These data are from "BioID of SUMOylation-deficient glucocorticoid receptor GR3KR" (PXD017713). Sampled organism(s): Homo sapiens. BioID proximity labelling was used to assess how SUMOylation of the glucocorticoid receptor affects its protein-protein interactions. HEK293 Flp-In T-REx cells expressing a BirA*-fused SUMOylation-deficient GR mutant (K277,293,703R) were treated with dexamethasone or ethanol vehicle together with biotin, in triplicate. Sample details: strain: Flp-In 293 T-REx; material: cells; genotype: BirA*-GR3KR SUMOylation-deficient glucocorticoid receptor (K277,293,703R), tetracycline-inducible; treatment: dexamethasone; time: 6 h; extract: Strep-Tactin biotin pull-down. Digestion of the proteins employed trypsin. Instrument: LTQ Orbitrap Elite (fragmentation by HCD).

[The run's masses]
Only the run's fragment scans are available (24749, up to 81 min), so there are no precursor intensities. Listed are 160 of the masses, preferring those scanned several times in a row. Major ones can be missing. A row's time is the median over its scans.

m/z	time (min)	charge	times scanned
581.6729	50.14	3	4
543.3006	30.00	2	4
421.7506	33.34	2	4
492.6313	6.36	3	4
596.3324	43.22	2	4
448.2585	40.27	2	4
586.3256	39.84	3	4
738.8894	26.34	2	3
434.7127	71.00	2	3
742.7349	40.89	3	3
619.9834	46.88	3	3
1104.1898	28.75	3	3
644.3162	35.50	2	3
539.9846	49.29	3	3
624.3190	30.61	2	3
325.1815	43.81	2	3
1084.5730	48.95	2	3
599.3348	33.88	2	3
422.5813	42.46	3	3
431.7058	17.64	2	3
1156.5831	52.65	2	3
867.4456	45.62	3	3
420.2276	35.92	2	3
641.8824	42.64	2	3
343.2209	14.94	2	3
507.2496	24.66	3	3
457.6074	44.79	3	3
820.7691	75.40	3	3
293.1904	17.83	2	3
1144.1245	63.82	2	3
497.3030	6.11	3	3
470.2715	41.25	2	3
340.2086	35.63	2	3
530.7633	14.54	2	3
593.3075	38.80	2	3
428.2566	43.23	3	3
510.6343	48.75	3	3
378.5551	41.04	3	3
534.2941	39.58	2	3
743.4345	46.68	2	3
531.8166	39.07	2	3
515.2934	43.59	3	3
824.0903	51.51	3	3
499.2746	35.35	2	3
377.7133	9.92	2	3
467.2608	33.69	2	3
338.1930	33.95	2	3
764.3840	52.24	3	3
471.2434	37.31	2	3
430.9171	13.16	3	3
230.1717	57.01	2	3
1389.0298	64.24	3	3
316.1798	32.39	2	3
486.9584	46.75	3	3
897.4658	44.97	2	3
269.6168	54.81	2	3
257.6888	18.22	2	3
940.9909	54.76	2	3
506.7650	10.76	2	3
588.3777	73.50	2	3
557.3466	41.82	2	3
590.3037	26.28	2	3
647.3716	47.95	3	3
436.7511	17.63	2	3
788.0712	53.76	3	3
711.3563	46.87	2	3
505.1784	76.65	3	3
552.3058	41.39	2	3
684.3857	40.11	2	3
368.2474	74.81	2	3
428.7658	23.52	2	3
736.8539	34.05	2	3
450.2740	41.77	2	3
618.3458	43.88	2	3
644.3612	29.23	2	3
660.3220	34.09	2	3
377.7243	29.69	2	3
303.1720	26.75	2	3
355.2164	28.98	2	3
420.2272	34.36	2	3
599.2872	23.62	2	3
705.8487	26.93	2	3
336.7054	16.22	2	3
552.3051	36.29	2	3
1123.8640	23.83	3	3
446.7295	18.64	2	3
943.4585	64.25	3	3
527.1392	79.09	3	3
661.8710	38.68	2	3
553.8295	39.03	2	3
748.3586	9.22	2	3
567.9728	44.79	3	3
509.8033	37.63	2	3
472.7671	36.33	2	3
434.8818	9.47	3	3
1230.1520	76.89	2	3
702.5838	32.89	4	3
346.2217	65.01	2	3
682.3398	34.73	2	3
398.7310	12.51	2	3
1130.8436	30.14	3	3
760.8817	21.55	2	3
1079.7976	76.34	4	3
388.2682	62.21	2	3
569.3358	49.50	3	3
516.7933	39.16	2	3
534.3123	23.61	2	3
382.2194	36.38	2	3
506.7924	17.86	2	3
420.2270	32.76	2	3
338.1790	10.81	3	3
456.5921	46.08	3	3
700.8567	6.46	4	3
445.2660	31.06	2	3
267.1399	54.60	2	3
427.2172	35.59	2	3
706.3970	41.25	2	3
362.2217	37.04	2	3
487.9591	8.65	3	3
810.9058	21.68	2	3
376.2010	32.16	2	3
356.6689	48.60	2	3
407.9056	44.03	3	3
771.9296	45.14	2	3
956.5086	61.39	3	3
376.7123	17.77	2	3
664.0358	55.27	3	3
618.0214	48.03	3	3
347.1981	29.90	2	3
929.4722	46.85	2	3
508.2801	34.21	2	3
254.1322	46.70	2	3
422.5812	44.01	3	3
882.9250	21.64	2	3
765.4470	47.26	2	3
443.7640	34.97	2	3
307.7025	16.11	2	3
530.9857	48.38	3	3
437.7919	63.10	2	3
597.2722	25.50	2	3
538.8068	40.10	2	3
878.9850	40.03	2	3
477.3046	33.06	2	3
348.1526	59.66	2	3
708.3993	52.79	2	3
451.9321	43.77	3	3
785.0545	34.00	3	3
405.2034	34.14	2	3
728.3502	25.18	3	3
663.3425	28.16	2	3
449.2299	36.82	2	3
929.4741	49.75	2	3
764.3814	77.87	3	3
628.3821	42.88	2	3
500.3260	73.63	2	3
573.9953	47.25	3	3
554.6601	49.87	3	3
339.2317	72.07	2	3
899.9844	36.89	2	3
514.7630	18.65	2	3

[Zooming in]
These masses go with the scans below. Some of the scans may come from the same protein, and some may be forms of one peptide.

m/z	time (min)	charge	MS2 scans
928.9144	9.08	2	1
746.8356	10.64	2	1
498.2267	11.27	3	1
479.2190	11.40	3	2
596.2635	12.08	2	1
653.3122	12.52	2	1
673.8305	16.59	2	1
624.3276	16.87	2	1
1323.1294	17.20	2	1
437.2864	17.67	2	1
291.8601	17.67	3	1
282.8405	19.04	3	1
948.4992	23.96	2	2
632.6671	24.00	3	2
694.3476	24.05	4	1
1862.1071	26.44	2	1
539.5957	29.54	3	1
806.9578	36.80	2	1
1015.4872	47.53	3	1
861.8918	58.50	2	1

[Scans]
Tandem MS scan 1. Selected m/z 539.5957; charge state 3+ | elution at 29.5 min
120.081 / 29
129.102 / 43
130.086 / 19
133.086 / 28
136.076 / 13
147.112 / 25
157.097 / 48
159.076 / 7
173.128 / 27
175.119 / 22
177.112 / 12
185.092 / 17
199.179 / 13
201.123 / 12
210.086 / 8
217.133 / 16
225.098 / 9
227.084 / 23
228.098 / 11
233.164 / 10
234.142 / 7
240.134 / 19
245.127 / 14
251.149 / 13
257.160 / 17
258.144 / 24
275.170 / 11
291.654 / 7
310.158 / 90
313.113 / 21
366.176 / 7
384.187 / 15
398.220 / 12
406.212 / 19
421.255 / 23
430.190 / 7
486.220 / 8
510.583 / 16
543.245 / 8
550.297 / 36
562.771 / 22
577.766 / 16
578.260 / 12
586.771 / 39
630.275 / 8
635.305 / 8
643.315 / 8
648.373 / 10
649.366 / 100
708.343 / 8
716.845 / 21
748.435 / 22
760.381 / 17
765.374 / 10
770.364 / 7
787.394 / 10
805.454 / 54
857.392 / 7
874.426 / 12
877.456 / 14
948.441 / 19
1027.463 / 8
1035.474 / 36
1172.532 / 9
Peak annotations:
147.11	y1 +K
275.17	y2 +Q
406.21	y3 +M
760.38	y4 +K[+226.0776]
948.44	y6 +GM
1035.47	y7 +S
1172.53	y8 +H
586.77	y8^2
643.32	y9^2 +L
716.85	y10^2 +F
765.37	y11^2 +P
510.58	y11^3
185.09	b2 +SP
291.65	b5^2 +FLH
857.39	b8 +SGM
129.10	y1-18
130.09	y1-17
257.16	y2-18
258.14	y2-17
577.77	y8-18^2
578.26	y8-17^2
708.34	b7-18
157.10	a2
398.22	int. FLH
630.28	int. SGMK[+226.0776]
120.08	Imm-F
ID: SPFLHSGMK[+226.0776]MQK
Match probability: 0.90
Other candidates: none in contention
Source protein: AT-rich interactive domain-containing protein 1A (ARID1A, O14497)

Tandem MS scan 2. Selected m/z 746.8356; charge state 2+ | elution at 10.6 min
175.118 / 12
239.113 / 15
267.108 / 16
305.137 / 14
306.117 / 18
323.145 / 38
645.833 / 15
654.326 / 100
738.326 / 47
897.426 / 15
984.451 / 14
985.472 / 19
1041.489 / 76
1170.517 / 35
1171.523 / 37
Peak annotations: no assignments
ID: no confident match

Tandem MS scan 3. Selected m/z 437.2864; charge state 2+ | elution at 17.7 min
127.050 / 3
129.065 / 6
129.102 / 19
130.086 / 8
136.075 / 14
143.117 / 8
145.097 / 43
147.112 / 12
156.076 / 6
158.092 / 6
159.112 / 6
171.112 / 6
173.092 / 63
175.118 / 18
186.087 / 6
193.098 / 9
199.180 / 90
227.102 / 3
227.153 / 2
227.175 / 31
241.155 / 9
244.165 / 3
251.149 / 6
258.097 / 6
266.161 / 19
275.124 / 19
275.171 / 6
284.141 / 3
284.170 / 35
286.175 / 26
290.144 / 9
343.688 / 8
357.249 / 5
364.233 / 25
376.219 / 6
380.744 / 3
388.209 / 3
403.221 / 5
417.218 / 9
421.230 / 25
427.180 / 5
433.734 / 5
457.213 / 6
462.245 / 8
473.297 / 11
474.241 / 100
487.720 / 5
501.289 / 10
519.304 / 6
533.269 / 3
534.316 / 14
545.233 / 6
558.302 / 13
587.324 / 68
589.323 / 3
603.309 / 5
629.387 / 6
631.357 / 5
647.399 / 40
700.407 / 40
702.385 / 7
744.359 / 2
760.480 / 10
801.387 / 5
Peak annotations:
147.11	y1 +K
284.17	y2 +H
421.23	y3 +H
534.32	y4 +L
647.40	y5 +L
760.48	y6 +I
380.74	y6^2
227.18	b2 +LI
364.23	b6^2
129.10	y1-18
130.09	y1-17
266.16	y2-18
403.22	y3-18
199.18	a2
388.21	int. LHH
501.29	int. LLHH
ID: LILLHHK
Match probability: 0.99
Other candidates: none in contention
Source protein: AT-rich interactive domain-containing protein 1A (ARID1A, O14497)
Another precursor seems to contribute: TALLGGGQR [z=2] - b2 173.09, y1 175.12, b3 286.18, y4 417.22, y5 474.24, y6 587.32, y7 700.41

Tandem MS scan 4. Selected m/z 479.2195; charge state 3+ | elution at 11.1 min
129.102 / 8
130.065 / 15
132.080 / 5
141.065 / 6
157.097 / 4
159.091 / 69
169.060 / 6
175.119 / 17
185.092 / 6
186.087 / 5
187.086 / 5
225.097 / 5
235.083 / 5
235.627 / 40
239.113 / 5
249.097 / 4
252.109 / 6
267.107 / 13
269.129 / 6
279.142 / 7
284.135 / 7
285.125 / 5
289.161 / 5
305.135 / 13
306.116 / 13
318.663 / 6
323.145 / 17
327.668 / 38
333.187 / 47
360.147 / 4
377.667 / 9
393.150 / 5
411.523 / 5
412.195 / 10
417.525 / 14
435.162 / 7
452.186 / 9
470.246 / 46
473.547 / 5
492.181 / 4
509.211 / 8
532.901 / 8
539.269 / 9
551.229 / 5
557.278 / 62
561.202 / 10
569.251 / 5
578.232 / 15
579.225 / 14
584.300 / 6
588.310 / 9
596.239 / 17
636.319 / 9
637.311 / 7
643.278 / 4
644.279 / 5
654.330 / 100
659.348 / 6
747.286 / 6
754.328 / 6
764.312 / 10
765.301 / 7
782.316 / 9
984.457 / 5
Peak annotations:
175.12	y1 +R
333.19	y3 +GT
470.25	y4 +H
235.63	y4^2
557.28	y5 +S
279.14	y5^2
654.33	y6 +P
327.67	y6^2
984.46	y9 +GSW
417.53	y11^3 +HE
186.09	b2 +AN
323.15	b3 +H
452.19	b4 +E
509.21	b5 +G
596.24	b6 +S
782.32	b7 +W
539.27	y5-18
636.32	y6-18
318.66	y6-18^2
412.20	y7-17^2
169.06	b2-17
305.14	b3-18
306.12	b3-17
435.16	b4-17
492.18	b5-17
578.23	b6-18
764.31	b7-18
754.33	a7
473.55	prec-17^3
157.10	int. PS-28
185.09	int. PS
225.10	int. SH
239.11	int. HE-28
249.10	int. HE-18
252.11	int. NH
267.11	int. HE
159.09	Imm-W
ID: ANHEGSWPSHGTR
Match probability: 0.99
Other candidates: none in contention
Source protein: AT-rich interactive domain-containing protein 1A (ARID1A, O14497)

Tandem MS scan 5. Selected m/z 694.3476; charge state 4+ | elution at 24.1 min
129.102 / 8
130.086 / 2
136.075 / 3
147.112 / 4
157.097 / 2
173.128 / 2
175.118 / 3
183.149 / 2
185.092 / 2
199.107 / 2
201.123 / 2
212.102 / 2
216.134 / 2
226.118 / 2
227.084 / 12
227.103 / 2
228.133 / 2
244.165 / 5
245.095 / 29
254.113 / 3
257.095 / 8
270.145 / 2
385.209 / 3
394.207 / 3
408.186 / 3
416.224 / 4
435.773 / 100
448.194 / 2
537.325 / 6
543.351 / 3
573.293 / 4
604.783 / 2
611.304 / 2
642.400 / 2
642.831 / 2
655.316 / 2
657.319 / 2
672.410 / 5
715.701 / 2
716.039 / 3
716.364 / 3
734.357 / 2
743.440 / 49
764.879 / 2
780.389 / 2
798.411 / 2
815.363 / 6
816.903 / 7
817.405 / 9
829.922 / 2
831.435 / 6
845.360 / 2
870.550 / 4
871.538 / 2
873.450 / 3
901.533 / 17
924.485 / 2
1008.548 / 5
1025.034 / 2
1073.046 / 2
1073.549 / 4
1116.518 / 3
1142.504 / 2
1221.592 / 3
Peak annotations:
147.11	y1 +K
657.32	y7
1221.59	y12
611.30	y12^2
816.90	y16^2
924.49	y18^2 +SK
1073.05	y21^2 +PSL
715.70	y21^3
185.09	b2 +PS
385.21	b4 +SL
129.10	y1-18
130.09	y1-17
254.11	b3-18
817.41	b16-17^2
157.10	a2
716.04	y21^3 M+1
1073.55	y21^2 M+1
ID: PSSLMNPSLSKPNISPSHSRPPGGSDK
Match probability: 0.90
Other candidates: none in contention
Source protein: Mediator of RNA polymerase II transcription subunit 1 (MED1, Q15648)

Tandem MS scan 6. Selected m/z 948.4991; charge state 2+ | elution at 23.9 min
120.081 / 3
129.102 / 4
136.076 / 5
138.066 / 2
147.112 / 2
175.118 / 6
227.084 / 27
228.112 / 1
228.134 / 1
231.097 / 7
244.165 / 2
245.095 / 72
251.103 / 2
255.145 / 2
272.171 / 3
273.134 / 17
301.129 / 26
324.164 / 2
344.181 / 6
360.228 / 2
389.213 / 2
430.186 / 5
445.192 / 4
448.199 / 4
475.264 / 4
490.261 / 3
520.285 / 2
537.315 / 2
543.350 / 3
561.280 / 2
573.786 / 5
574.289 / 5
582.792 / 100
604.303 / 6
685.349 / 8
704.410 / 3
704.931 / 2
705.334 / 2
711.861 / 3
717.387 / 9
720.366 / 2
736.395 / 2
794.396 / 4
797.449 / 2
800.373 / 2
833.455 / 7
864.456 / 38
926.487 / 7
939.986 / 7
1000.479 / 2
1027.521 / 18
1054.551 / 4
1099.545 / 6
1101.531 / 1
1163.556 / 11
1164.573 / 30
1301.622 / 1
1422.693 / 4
Peak annotations:
175.12	y1 +R
272.17	y2 +P
537.32	y5 +PPA
794.40	y7 +PC[+57.0215]
1099.55	y10 +PHA
720.37	y13^2 +PSR
833.46	y15^2 +LL
231.10	b2 +TE
344.18	b3 +L
797.45	b7
255.15	y2-17
520.29	y5-17
1422.69	y13-17
711.86	y13-17^2
939.99	prec-17^2
ID: TELLPSRPHAPC[+57.0215]PPAPR
Match probability: 0.90
Other candidates: none in contention
Source protein: AT-rich interactive domain-containing protein 1A (ARID1A, O14497)

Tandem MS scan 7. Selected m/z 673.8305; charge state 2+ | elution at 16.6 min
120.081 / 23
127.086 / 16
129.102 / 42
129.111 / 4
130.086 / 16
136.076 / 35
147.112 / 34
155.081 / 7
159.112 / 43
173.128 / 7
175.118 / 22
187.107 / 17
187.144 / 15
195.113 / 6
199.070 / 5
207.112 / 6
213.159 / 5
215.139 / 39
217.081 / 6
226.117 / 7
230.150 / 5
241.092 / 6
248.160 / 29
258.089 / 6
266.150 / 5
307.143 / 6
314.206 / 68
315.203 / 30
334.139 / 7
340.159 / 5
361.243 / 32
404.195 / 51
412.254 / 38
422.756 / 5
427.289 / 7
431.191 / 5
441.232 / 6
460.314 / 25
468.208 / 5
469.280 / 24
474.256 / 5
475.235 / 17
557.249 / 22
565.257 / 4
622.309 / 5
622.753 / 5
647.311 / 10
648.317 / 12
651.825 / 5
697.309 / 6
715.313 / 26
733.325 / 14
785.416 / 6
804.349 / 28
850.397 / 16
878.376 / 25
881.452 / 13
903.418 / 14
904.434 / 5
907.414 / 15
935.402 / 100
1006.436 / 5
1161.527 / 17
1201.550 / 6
Peak annotations:
147.11	y1 +K
315.20	y3 +PA
412.25	y4 +P
469.28	y5 +G
557.25	b4
715.31	b6 +GT
878.38	b7 +Y
935.40	b8 +G
468.21	b8^2
565.26	b10^2 +PP
129.10	y1-18
130.09	y1-17
697.31	b6-18
266.15	int. PPA
136.08	Imm-Y
ID: [+57.0215]-RPMDGTYGPPAK
Match probability: 0.30
Other candidates: RPM[+57.0215]DGTYGPPAK, 0.20; RPMD[+57.0215]GTYGPPAK, 0.10; anything else, 0.40
The doubt is over which residue is modified.
Source protein: AT-rich interactive domain-containing protein 1A (ARID1A, O14497), if the peptide is right

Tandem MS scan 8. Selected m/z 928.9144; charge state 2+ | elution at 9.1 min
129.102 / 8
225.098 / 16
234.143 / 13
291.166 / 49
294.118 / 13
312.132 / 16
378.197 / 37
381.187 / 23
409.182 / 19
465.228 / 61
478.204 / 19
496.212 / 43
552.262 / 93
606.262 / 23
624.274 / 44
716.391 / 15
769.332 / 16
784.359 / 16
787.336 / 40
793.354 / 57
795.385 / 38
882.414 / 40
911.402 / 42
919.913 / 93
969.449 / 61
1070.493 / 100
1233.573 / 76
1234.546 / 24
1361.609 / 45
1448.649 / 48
Peak annotations:
234.14	y2 +SK
291.17	y3 +G
378.20	y4 +S
465.23	y5 +S
552.26	y6 +S
795.39	y9 +GSV
882.41	y10 +S
969.45	y11 +S
1070.49	y12 +T
1233.57	y13 +Y
1361.61	y14 +Q
1448.65	y15 +S
793.35	y16^2 +H
409.18	b4
496.21	b5 +S
624.27	b6 +Q
787.34	b7 +Y
129.10	y1-18
784.36	y16-18^2
478.20	b5-18
606.26	b6-18
769.33	b7-18
381.19	a4
919.91	prec-18^2
225.10	int. SH
294.12	int. SSH-18
312.13	int. SSH
ID: PSSHSQYTSSGSVSSSGSK
Match probability: 0.98
Other candidates: none in contention
Source protein: Mediator of RNA polymerase II transcription subunit 1 (MED1, Q15648)

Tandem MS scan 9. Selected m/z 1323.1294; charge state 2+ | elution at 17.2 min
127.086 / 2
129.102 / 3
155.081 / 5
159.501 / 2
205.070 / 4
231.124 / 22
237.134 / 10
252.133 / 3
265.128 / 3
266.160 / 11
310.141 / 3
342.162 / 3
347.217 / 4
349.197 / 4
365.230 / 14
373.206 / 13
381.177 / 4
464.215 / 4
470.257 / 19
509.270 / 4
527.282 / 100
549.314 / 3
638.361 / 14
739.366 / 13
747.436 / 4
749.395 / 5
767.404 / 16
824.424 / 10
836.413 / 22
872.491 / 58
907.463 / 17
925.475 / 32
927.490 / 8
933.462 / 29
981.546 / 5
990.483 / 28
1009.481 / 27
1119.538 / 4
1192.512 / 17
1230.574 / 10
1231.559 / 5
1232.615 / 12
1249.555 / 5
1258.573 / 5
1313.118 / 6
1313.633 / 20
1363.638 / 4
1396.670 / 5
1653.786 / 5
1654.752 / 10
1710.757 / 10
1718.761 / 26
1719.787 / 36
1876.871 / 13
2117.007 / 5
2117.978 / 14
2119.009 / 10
Peak annotations:
373.21	y3 +PEK
470.26	y4 +P
527.28	y5 +G
739.37	y7 +PD
836.41	y8 +P
933.46	y9 +P
990.48	y10 +G
1119.54	y11 +E
1718.76	y17
1876.87	y19 +GT
266.16	b2 +KH
365.23	b3 +V
638.36	b6 +TTA
767.40	b7 +E
824.42	b8 +G
925.48	b9 +T
1396.67	b14
1653.79	b16 +QE
2117.01	b21
129.10	y1-18
509.27	y5-18
1230.57	y12-17
1249.56	y25-17^2
347.22	b3-18
549.31	b5-18
749.40	b7-18
907.46	b9-18
1313.12	prec-18^2
1313.63	prec-17^2
127.09	int. PG-28
155.08	int. PG
237.13	int. HV
252.13	int. GPP
310.14	int. PPD
381.18	int. EGPP
464.22	int. PPPDG
ID: KHVTTAEGTPGTTDQEGPPPDGPPEK isolated at M+2
Match probability: 0.70
Other candidates: KHVTTAEGTPGTTDQ[+0.9840]EGPPPDGPPEK isolated at M+1, 0.25
The 1 Da shift has two readings: isotope or deamidation.
Source protein: AT-rich interactive domain-containing protein 1A (ARID1A, O14497)

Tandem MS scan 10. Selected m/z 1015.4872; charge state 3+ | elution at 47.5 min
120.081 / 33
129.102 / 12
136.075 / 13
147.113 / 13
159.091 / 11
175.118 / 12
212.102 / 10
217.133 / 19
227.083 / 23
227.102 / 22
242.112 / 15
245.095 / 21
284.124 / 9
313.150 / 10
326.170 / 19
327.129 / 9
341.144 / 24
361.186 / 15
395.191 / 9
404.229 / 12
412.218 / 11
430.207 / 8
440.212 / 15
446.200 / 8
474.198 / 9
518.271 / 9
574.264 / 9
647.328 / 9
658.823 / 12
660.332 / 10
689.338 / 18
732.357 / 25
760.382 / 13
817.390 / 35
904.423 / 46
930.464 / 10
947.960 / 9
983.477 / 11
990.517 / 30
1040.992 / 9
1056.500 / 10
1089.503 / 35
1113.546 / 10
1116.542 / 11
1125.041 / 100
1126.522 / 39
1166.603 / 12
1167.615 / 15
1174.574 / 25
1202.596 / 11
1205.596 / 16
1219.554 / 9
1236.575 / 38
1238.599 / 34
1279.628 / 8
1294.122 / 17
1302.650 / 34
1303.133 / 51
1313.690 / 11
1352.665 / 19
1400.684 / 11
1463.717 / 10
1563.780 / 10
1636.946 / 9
Peak annotations:
175.12	y1 +R
647.33	y5
947.96	y15^2
1040.99	y17^2 +GE
1125.04	y19^2 +PA
1174.57	y20^2 +V
1238.60	y21^2 +Q
1303.13	y22^2 +Q[+0.9840]
1352.67	y23^2 +V
212.10	b3 +GGP
341.14	b4 +E
440.21	b5 +V
1294.12	y22-18^2
1219.55	b23-17^2
313.15	a4
412.22	a5
227.10	int. PE
284.12	int. GPE
326.17	int. PEV
120.08	Imm-F
159.09	Imm-W
ID: GGPEVQ[+0.9840]QVPAGERPLWFIC[+57.0215]SGMGTQWR
Match probability: 0.85
Other candidates: anything else, 0.15
Source protein: Fatty acid synthase (FASN, P49327)

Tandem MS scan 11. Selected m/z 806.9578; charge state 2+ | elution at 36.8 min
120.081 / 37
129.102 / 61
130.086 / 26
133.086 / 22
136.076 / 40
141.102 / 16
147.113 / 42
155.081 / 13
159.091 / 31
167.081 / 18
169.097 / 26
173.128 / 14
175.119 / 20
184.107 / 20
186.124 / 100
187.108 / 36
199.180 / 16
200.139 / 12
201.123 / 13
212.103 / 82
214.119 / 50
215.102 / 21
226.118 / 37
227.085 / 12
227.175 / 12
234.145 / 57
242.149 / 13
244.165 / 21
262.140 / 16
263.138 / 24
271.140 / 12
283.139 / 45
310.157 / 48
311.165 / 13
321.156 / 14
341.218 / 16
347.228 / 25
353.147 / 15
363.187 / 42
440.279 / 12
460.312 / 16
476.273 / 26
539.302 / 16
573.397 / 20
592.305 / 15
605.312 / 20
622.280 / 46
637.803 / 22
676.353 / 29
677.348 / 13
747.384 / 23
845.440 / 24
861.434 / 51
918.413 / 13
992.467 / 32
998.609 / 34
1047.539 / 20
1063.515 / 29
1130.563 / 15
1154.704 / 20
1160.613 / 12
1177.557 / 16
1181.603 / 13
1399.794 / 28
Peak annotations:
147.11	y1 +K
234.15	y2 +S
347.23	y3 +I
460.31	y4 +I
573.40	y5 +I
998.61	y7 +AK[+226.0776]
1154.70	y9 +GV
1399.79	y12 +GST
214.12	b2 +NV
271.14	b3 +G
129.10	y1-18
130.09	y1-17
186.12	a2
539.30	int. AK[+226.0776]I
ID: NVGSTGVAK[+226.0776]IIISK
Match probability: 0.90
Other candidates: none in contention
Source protein: Mediator of RNA polymerase II transcription subunit 1 (MED1, Q15648)

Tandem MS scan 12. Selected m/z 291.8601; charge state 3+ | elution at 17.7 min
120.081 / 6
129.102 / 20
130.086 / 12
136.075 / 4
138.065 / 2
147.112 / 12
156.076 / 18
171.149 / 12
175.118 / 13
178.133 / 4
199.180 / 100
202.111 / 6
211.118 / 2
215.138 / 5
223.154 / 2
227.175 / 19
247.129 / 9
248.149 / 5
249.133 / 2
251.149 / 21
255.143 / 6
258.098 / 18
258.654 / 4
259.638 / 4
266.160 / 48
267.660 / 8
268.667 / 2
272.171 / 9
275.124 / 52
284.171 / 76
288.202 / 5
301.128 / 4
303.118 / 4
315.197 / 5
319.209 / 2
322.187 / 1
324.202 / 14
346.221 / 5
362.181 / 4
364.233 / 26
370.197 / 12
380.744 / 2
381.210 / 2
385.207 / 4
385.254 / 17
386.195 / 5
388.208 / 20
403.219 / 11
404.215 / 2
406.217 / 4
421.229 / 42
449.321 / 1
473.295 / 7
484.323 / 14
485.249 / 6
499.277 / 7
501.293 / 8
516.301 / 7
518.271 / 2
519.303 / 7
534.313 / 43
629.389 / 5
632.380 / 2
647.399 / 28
The same neutral mass as scan 3, at another charge and at about the same time. Shared peaks include scan 3's b2, b6^2, y1, y2, y3, y4, y5 and y6^2.
Peak annotations:
147.11	y1 +K
284.17	y2 +H
421.23	y3 +H
211.12	y3^2
534.31	y4 +L
267.66	y4^2
647.40	y5 +L
324.20	y5^2
380.74	y6^2 +I
227.18	b2 +LI
364.23	b6^2
129.10	y1-18
130.09	y1-17
266.16	y2-18
403.22	y3-18
516.30	y4-18
199.18	a2
223.15	int. LH-28
247.13	int. HH-28
251.15	int. LH
275.12	int. HH
388.21	int. LHH
501.29	int. LLHH
ID: LILLHHK
Match probability: 0.99
Other candidates: none in contention
Source protein: AT-rich interactive domain-containing protein 1A (ARID1A, O14497)

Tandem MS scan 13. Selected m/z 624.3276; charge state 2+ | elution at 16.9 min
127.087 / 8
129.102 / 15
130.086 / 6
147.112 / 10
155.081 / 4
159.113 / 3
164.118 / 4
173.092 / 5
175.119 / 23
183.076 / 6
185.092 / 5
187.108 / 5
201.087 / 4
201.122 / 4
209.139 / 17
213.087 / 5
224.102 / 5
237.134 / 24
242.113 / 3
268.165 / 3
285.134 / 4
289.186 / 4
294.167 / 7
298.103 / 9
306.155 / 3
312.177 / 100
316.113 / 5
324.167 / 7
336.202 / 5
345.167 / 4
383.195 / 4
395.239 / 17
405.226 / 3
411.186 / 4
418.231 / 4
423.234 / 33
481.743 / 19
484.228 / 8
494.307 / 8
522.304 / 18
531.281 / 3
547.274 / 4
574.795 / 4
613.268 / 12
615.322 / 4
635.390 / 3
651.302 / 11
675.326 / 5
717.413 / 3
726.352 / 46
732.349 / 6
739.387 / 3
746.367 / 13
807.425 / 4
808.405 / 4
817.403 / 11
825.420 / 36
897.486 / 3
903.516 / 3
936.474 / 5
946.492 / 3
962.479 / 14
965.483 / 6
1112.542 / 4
Peak annotations:
175.12	y1 +R
312.18	y2 +H
484.23	y4 +GD
613.27	y5 +E
726.35	y6 +I
825.42	y7 +V
962.48	y8 +H
481.74	y8^2
531.28	y9^2 +V
574.80	y10^2 +S
187.11	b2 +VS
423.23	b4 +VH
522.30	b5 +V
635.39	b6 +I
936.47	b9 +EGD
294.17	y2-18
268.17	b3-18
405.23	b4-18
159.11	a2
395.24	a4
494.31	a5
615.32	prec-18^2
209.14	int. VH-28
237.13	int. VH
306.16	int. SVH-18
324.17	int. SVH
336.20	int. VHV
ID: VSVHVIEGDHR
Match probability: 0.99
Other candidates: none in contention
Source protein: Fatty acid synthase (FASN, P49327)

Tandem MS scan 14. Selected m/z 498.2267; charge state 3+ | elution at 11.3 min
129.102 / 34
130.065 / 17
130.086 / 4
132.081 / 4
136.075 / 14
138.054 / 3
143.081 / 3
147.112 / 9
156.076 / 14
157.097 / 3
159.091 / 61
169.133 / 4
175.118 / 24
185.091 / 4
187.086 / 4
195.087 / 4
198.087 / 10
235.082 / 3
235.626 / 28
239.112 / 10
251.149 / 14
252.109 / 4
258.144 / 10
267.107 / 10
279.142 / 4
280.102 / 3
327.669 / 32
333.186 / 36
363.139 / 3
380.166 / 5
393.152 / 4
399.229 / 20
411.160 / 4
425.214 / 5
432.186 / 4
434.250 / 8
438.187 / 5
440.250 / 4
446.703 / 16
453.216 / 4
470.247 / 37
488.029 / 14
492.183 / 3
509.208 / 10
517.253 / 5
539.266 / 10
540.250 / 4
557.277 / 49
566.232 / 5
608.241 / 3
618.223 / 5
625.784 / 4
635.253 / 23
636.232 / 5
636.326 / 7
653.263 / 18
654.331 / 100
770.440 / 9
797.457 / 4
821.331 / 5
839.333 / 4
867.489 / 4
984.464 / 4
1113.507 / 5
Compared with scan 4, this peptide measures about 57.02 Da heavier. The peaks in common include that scan's y3, y4, y4^2, y5, y5^2, y6, y6^2 and y9. Moved by the same mass: that scan's b3 to 380.17, b4 to 509.21, b5 to 566.23, b6 to 653.26, b7 to 839.33.
Peak annotations:
175.12	y1 +R
333.19	y3 +GT
470.25	y4 +H
235.63	y4^2
557.28	y5 +S
279.14	y5^2
654.33	y6 +P
327.67	y6^2
984.46	y9 +GSW
1113.51	y10 +E
625.78	y11^2 +H
380.17	b3 +[+57.0215]-ANH
509.21	b4 +E
566.23	b5 +G
653.26	b6 +S
839.33	b7 +W
453.22	y4-17
539.27	y5-18
540.25	y5-17
636.33	y6-18
363.14	b3-17
492.18	b4-17
635.25	b6-18
636.23	b6-17
821.33	b7-18
157.10	int. PS-28
185.09	int. PS
195.09	int. HG
239.11	int. HE-28
252.11	int. NH
267.11	int. HE
411.16	int. HEGS
159.09	Imm-W
ID: [+57.0215]-ANHEGSWPSHGTR
Match probability: 0.75
Other candidates: anything else, 0.25
Source protein: AT-rich interactive domain-containing protein 1A (ARID1A, O14497), if the peptide is right

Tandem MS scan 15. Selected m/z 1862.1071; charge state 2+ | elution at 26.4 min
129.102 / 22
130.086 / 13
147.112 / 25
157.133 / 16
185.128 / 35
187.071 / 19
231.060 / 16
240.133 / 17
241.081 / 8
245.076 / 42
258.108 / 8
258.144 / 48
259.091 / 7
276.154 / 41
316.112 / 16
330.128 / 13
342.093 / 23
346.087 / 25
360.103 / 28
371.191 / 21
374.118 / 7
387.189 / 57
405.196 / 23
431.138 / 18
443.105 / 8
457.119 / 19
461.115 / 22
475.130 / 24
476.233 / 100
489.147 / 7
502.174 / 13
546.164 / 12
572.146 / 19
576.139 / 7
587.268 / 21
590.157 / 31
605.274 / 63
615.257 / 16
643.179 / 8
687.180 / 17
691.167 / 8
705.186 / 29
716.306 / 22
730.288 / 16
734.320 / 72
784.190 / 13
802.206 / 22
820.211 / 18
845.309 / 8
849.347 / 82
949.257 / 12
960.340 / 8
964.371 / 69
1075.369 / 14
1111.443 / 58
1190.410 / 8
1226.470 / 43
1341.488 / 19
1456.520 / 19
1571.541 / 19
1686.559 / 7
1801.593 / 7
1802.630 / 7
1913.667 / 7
Peak annotations:
147.11	y1 +K
276.15	y2 +E
405.20	y3 +E
476.23	y4 +A
605.27	y5 +E
734.32	y6 +E
849.35	y7 +D
964.37	y8 +D
1111.44	y9 +F
1226.47	y10 +D
1341.49	y11 +D
1456.52	y12 +D
1571.54	y13 +D
1686.56	y14 +D
1801.59	y15 +D
185.13	b2 +LA
371.19	b4 +AD
615.26	b6 +ED
730.29	b7 +D
845.31	b8 +D
960.34	b9 +D
1075.37	b10 +D
1190.41	b11 +D
129.10	y1-18
130.09	y1-17
258.14	y2-18
387.19	y3-18
587.27	y5-18
716.31	y6-18
157.13	a2
187.07	int. AD
231.06	int. DD
241.08	int. EE-18
245.08	int. DE
258.11	int. AAD
259.09	int. EE
316.11	int. ADE
330.13	int. EEA
342.09	int. DED-18
346.09	int. DDD
360.10	int. DED
374.12	int. DEE
431.14	int. ADED
461.12	int. DDDD
475.13	int. DEDD
489.15	int. DDEE
ID: LAADEDDDDDDEEDDDEDDDDDDFDDEEAEEK
Match probability: 0.99
Other candidates: none in contention
Source protein: Nucleophosmin (NPM1, P06748)

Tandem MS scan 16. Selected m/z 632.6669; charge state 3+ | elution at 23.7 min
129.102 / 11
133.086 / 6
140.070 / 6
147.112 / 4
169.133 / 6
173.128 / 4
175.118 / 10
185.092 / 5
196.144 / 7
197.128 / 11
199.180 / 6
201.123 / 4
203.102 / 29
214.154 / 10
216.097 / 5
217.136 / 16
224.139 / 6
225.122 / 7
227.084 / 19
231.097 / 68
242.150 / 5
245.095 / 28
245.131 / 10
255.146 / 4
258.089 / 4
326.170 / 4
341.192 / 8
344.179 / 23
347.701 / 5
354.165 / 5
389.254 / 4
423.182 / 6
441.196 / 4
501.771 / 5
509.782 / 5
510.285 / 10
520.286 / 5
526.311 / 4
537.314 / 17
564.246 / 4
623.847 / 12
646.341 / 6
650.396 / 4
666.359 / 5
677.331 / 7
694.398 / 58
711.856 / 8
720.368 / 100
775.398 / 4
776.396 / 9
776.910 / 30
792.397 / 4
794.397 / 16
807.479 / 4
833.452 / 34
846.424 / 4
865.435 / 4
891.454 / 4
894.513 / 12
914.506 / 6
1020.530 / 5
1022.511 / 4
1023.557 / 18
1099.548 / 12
Same neutral mass as scan 6, in a different charge state and at about the same time. The peaks in common include scan 6's b2, b3, y1, y5, y7, y10, y13^2 and y15^2.
Peak annotations:
175.12	y1 +R
537.31	y5
794.40	y7 +PC[+57.0215]
865.44	y8 +A
1099.55	y10 +PH
720.37	y13^2 +PSR
776.91	y14^2 +L
833.45	y15^2 +L
231.10	b2 +TE
344.18	b3 +L
255.15	y2-17
520.29	y5-17
711.86	y13-17^2
326.17	b3-18
203.10	a2
185.09	int. PS
258.09	int. PC[+57.0215]
341.19	int. PSR
646.34	int. PSRPHA
ID: TELLPSRPHAPC[+57.0215]PPAPR
Match probability: 0.99
Other candidates: none in contention
Source protein: AT-rich interactive domain-containing protein 1A (ARID1A, O14497)

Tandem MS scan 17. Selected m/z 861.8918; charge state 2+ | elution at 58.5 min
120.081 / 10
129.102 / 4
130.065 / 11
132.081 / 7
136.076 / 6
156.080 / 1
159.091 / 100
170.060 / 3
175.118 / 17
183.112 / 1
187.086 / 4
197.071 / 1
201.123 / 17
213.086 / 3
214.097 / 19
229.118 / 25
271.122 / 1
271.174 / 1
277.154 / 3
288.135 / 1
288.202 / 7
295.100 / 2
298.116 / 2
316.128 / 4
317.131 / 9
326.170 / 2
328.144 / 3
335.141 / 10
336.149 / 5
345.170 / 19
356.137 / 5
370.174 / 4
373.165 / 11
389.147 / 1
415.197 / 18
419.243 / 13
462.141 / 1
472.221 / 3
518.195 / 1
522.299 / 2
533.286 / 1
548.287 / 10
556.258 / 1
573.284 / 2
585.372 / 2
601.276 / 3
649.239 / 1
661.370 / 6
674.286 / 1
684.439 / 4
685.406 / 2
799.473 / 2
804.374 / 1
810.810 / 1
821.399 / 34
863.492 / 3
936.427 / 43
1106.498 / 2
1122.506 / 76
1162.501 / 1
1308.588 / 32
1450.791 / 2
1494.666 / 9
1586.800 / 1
Peak annotations:
175.12	y1 +R
288.20	y2 +L
419.24	y3 +M
548.29	y4 +E
661.37	y5 +L
821.40	y6 +C[+57.0215]
936.43	y7 +D
1122.51	y8 +W
1308.59	y9 +W
1494.67	y10 +W
229.12	b2 +VE
415.20	b3 +W
601.28	b4 +W
271.17	y2-17
804.37	y6-17
201.12	a2
573.28	a4
288.14	int. EW-28
298.12	int. EW-18
316.13	int. EW
345.17	int. WW-28
373.17	int. WW
389.15	int. DC[+57.0215]L
462.14	int. WDC[+57.0215]
518.20	int. DC[+57.0215]LE
159.09	Imm-W
ID: VEWWWDC[+57.0215]LEMLR
Match probability: 0.99
Other candidates: none in contention
Source protein: AT-rich interactive domain-containing protein 1A (ARID1A, O14497)

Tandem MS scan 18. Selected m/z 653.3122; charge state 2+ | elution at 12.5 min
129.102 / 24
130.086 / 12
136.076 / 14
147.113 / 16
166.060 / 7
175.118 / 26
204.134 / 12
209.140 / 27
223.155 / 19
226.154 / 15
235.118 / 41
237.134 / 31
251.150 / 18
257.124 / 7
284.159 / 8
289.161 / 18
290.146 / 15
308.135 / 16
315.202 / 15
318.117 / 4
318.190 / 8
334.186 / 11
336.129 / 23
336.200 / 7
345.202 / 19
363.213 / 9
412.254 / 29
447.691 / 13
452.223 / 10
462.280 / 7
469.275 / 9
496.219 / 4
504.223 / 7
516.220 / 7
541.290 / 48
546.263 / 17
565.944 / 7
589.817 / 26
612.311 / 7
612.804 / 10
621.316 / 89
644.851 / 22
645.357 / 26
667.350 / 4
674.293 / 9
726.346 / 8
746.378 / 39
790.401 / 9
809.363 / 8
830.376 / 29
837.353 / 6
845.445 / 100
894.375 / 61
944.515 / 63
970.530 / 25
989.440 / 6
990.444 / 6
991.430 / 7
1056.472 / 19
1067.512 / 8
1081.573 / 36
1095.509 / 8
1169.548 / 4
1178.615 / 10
Peak annotations:
147.11	y1 +K
315.20	y3 +PA
412.25	y4 +P
469.28	y5 +G
790.40	y8 +GTY
516.22	b4
674.29	b6 +GT
837.35	b7 +Y
894.38	b8 +G
447.69	b8^2
991.43	b9 +P
496.22	b9^2
129.10	y1-18
130.09	y1-17
237.13	b2-17
452.22	b4-64
830.38	b8-64
809.36	a7
621.32	prec-64^2
136.08	Imm-Y
ID: RPM[+15.9949]DGTYGPPAK
Match probability: 0.90
Other candidates: none in contention
Source protein: AT-rich interactive domain-containing protein 1A (ARID1A, O14497)

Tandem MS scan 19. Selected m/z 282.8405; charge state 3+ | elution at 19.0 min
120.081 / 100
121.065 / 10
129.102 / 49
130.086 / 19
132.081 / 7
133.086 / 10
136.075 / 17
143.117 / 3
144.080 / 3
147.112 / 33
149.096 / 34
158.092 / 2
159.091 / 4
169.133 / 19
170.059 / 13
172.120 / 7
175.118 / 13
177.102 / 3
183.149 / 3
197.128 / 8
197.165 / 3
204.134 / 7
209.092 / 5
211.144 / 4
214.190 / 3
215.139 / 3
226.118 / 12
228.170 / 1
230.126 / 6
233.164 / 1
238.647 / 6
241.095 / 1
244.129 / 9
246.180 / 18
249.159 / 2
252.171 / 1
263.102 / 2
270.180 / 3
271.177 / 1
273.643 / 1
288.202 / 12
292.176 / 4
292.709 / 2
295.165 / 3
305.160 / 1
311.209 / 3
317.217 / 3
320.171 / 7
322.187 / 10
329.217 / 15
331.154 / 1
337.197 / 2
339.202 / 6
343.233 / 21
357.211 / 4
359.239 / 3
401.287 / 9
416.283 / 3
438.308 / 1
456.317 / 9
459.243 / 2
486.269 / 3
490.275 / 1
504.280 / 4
Peak annotations:
147.11	y1 +K
246.18	y2 +V
343.23	y3 +P
172.12	y3^2
456.32	y4 +L
292.71	y5^2 +K
263.10	b2 +FD
504.28	b4 +KL
129.10	y1-18
130.09	y1-17
228.17	y2-18
438.31	y4-18
486.27	b4-18
244.13	b4-17^2
357.21	int. DKL
120.08	Imm-F
ID: FDKLPVK
Match probability: 0.99
Other candidates: none in contention
Source protein: AT-rich interactive domain-containing protein 1A (ARID1A, O14497)

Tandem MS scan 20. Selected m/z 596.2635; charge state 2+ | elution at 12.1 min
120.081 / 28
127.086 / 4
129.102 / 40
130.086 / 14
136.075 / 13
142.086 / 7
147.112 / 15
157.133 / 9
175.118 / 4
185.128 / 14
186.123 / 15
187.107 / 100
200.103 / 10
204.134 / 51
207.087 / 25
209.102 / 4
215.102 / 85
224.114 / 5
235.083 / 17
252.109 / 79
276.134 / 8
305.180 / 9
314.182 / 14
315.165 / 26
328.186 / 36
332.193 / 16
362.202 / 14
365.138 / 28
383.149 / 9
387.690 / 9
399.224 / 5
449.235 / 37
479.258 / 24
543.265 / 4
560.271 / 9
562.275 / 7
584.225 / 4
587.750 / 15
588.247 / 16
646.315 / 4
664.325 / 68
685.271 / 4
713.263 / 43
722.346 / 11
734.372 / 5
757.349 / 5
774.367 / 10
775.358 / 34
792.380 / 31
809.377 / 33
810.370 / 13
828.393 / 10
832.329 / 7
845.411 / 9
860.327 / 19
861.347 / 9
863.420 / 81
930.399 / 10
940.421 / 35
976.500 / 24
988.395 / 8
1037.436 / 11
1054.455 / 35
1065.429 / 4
Peak annotations:
147.11	y1 +K
204.13	y2 +G
332.19	y3 +Q
479.26	y4 +F
722.35	y7 +GGE
809.38	y8 +S
940.42	y9 +M
1054.46	y10 +N
252.11	b2 +HN
383.15	b3 +M
584.23	b6 +SGG
713.26	b7 +E
860.33	b8 +F
988.40	b9 +Q
129.10	y1-18
130.09	y1-17
186.12	y2-18
187.11	y2-17
314.18	y3-18
315.17	y3-17
1037.44	y10-17
235.08	b2-17
365.14	b3-18
224.11	a2
685.27	a7
587.75	prec-17^2
276.13	int. FQ
120.08	Imm-F
588.25	prec-17^2 M+1
ID: HNMSGGEFQGK
Match probability: 0.99
Other candidates: none in contention
Source protein: Mediator of RNA polymerase II transcription subunit 1 (MED1, Q15648)
Another precursor seems to contribute: DVIAQSQSGTGK [z=2] - b2 215.10, y3 305.18, b3 328.19, y4 362.20, b4 399.22, y5 449.24, y7 664.33, y8 792.38, y9 863.42, y10 976.50

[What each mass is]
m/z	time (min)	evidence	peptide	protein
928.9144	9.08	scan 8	PSSHSQYTSSGSVSSSGSK	MED1
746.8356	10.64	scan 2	unlabelled	-
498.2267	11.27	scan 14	[+57.0215]-ANHEGSWPSHGTR (uncertain)	ARID1A, if the peptide is right
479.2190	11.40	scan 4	ANHEGSWPSHGTR	ARID1A
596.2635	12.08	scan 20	HNMSGGEFQGK	MED1
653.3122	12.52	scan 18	RPM[+15.9949]DGTYGPPAK	ARID1A
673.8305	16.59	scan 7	[+57.0215]-RPMDGTYGPPAK (only a guess)	ARID1A, if the peptide is right
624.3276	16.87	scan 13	VSVHVIEGDHR	FASN
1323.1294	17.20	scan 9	KHVTTAEGTPGTTDQEGPPPDGPPEK isolated at M+2 (uncertain)	ARID1A
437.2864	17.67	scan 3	LILLHHK	ARID1A
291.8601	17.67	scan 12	LILLHHK	ARID1A
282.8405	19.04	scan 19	FDKLPVK	ARID1A
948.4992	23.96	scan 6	TELLPSRPHAPC[+57.0215]PPAPR	ARID1A
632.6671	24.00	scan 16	TELLPSRPHAPC[+57.0215]PPAPR	ARID1A
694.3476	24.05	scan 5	PSSLMNPSLSKPNISPSHSRPPGGSDK	MED1
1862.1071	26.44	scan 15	LAADEDDDDDDEEDDDEDDDDDDFDDEEAEEK	NPM1
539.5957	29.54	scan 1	SPFLHSGMK[+226.0776]MQK	ARID1A
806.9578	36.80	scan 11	NVGSTGVAK[+226.0776]IIISK	MED1
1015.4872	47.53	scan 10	GGPEVQ[+0.9840]QVPAGERPLWFIC[+57.0215]SGMGTQWR	FASN
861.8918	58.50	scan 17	VEWWWDC[+57.0215]LEMLR	ARID1A

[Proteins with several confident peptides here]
- Scans 1, 3, 4, 6, 9, 12, 16, 17, 18 and 19: 8 peptides of AT-rich interactive domain-containing protein 1A (ARID1A, O14497). These scans cover residues 1371-1382, 1539-1551, 1604-1615, 1809-1815, 1863-1905, 2014-2020 and 2046-2057 of its 2285 residues. Scans 7 and 14 may belong here too.
- Scans 5, 8, 11 and 20: 4 peptides of Mediator of RNA polymerase II transcription subunit 1 (MED1, Q15648). These scans cover residues 1077-1095, 1178-1204, 1344-1354 and 1383-1396 of its 1581 residues.
- Scans 10 and 13: 2 peptides of Fatty acid synthase (FASN, P49327). These scans cover residues 478-504 and 2472-2482 of its 2511 residues.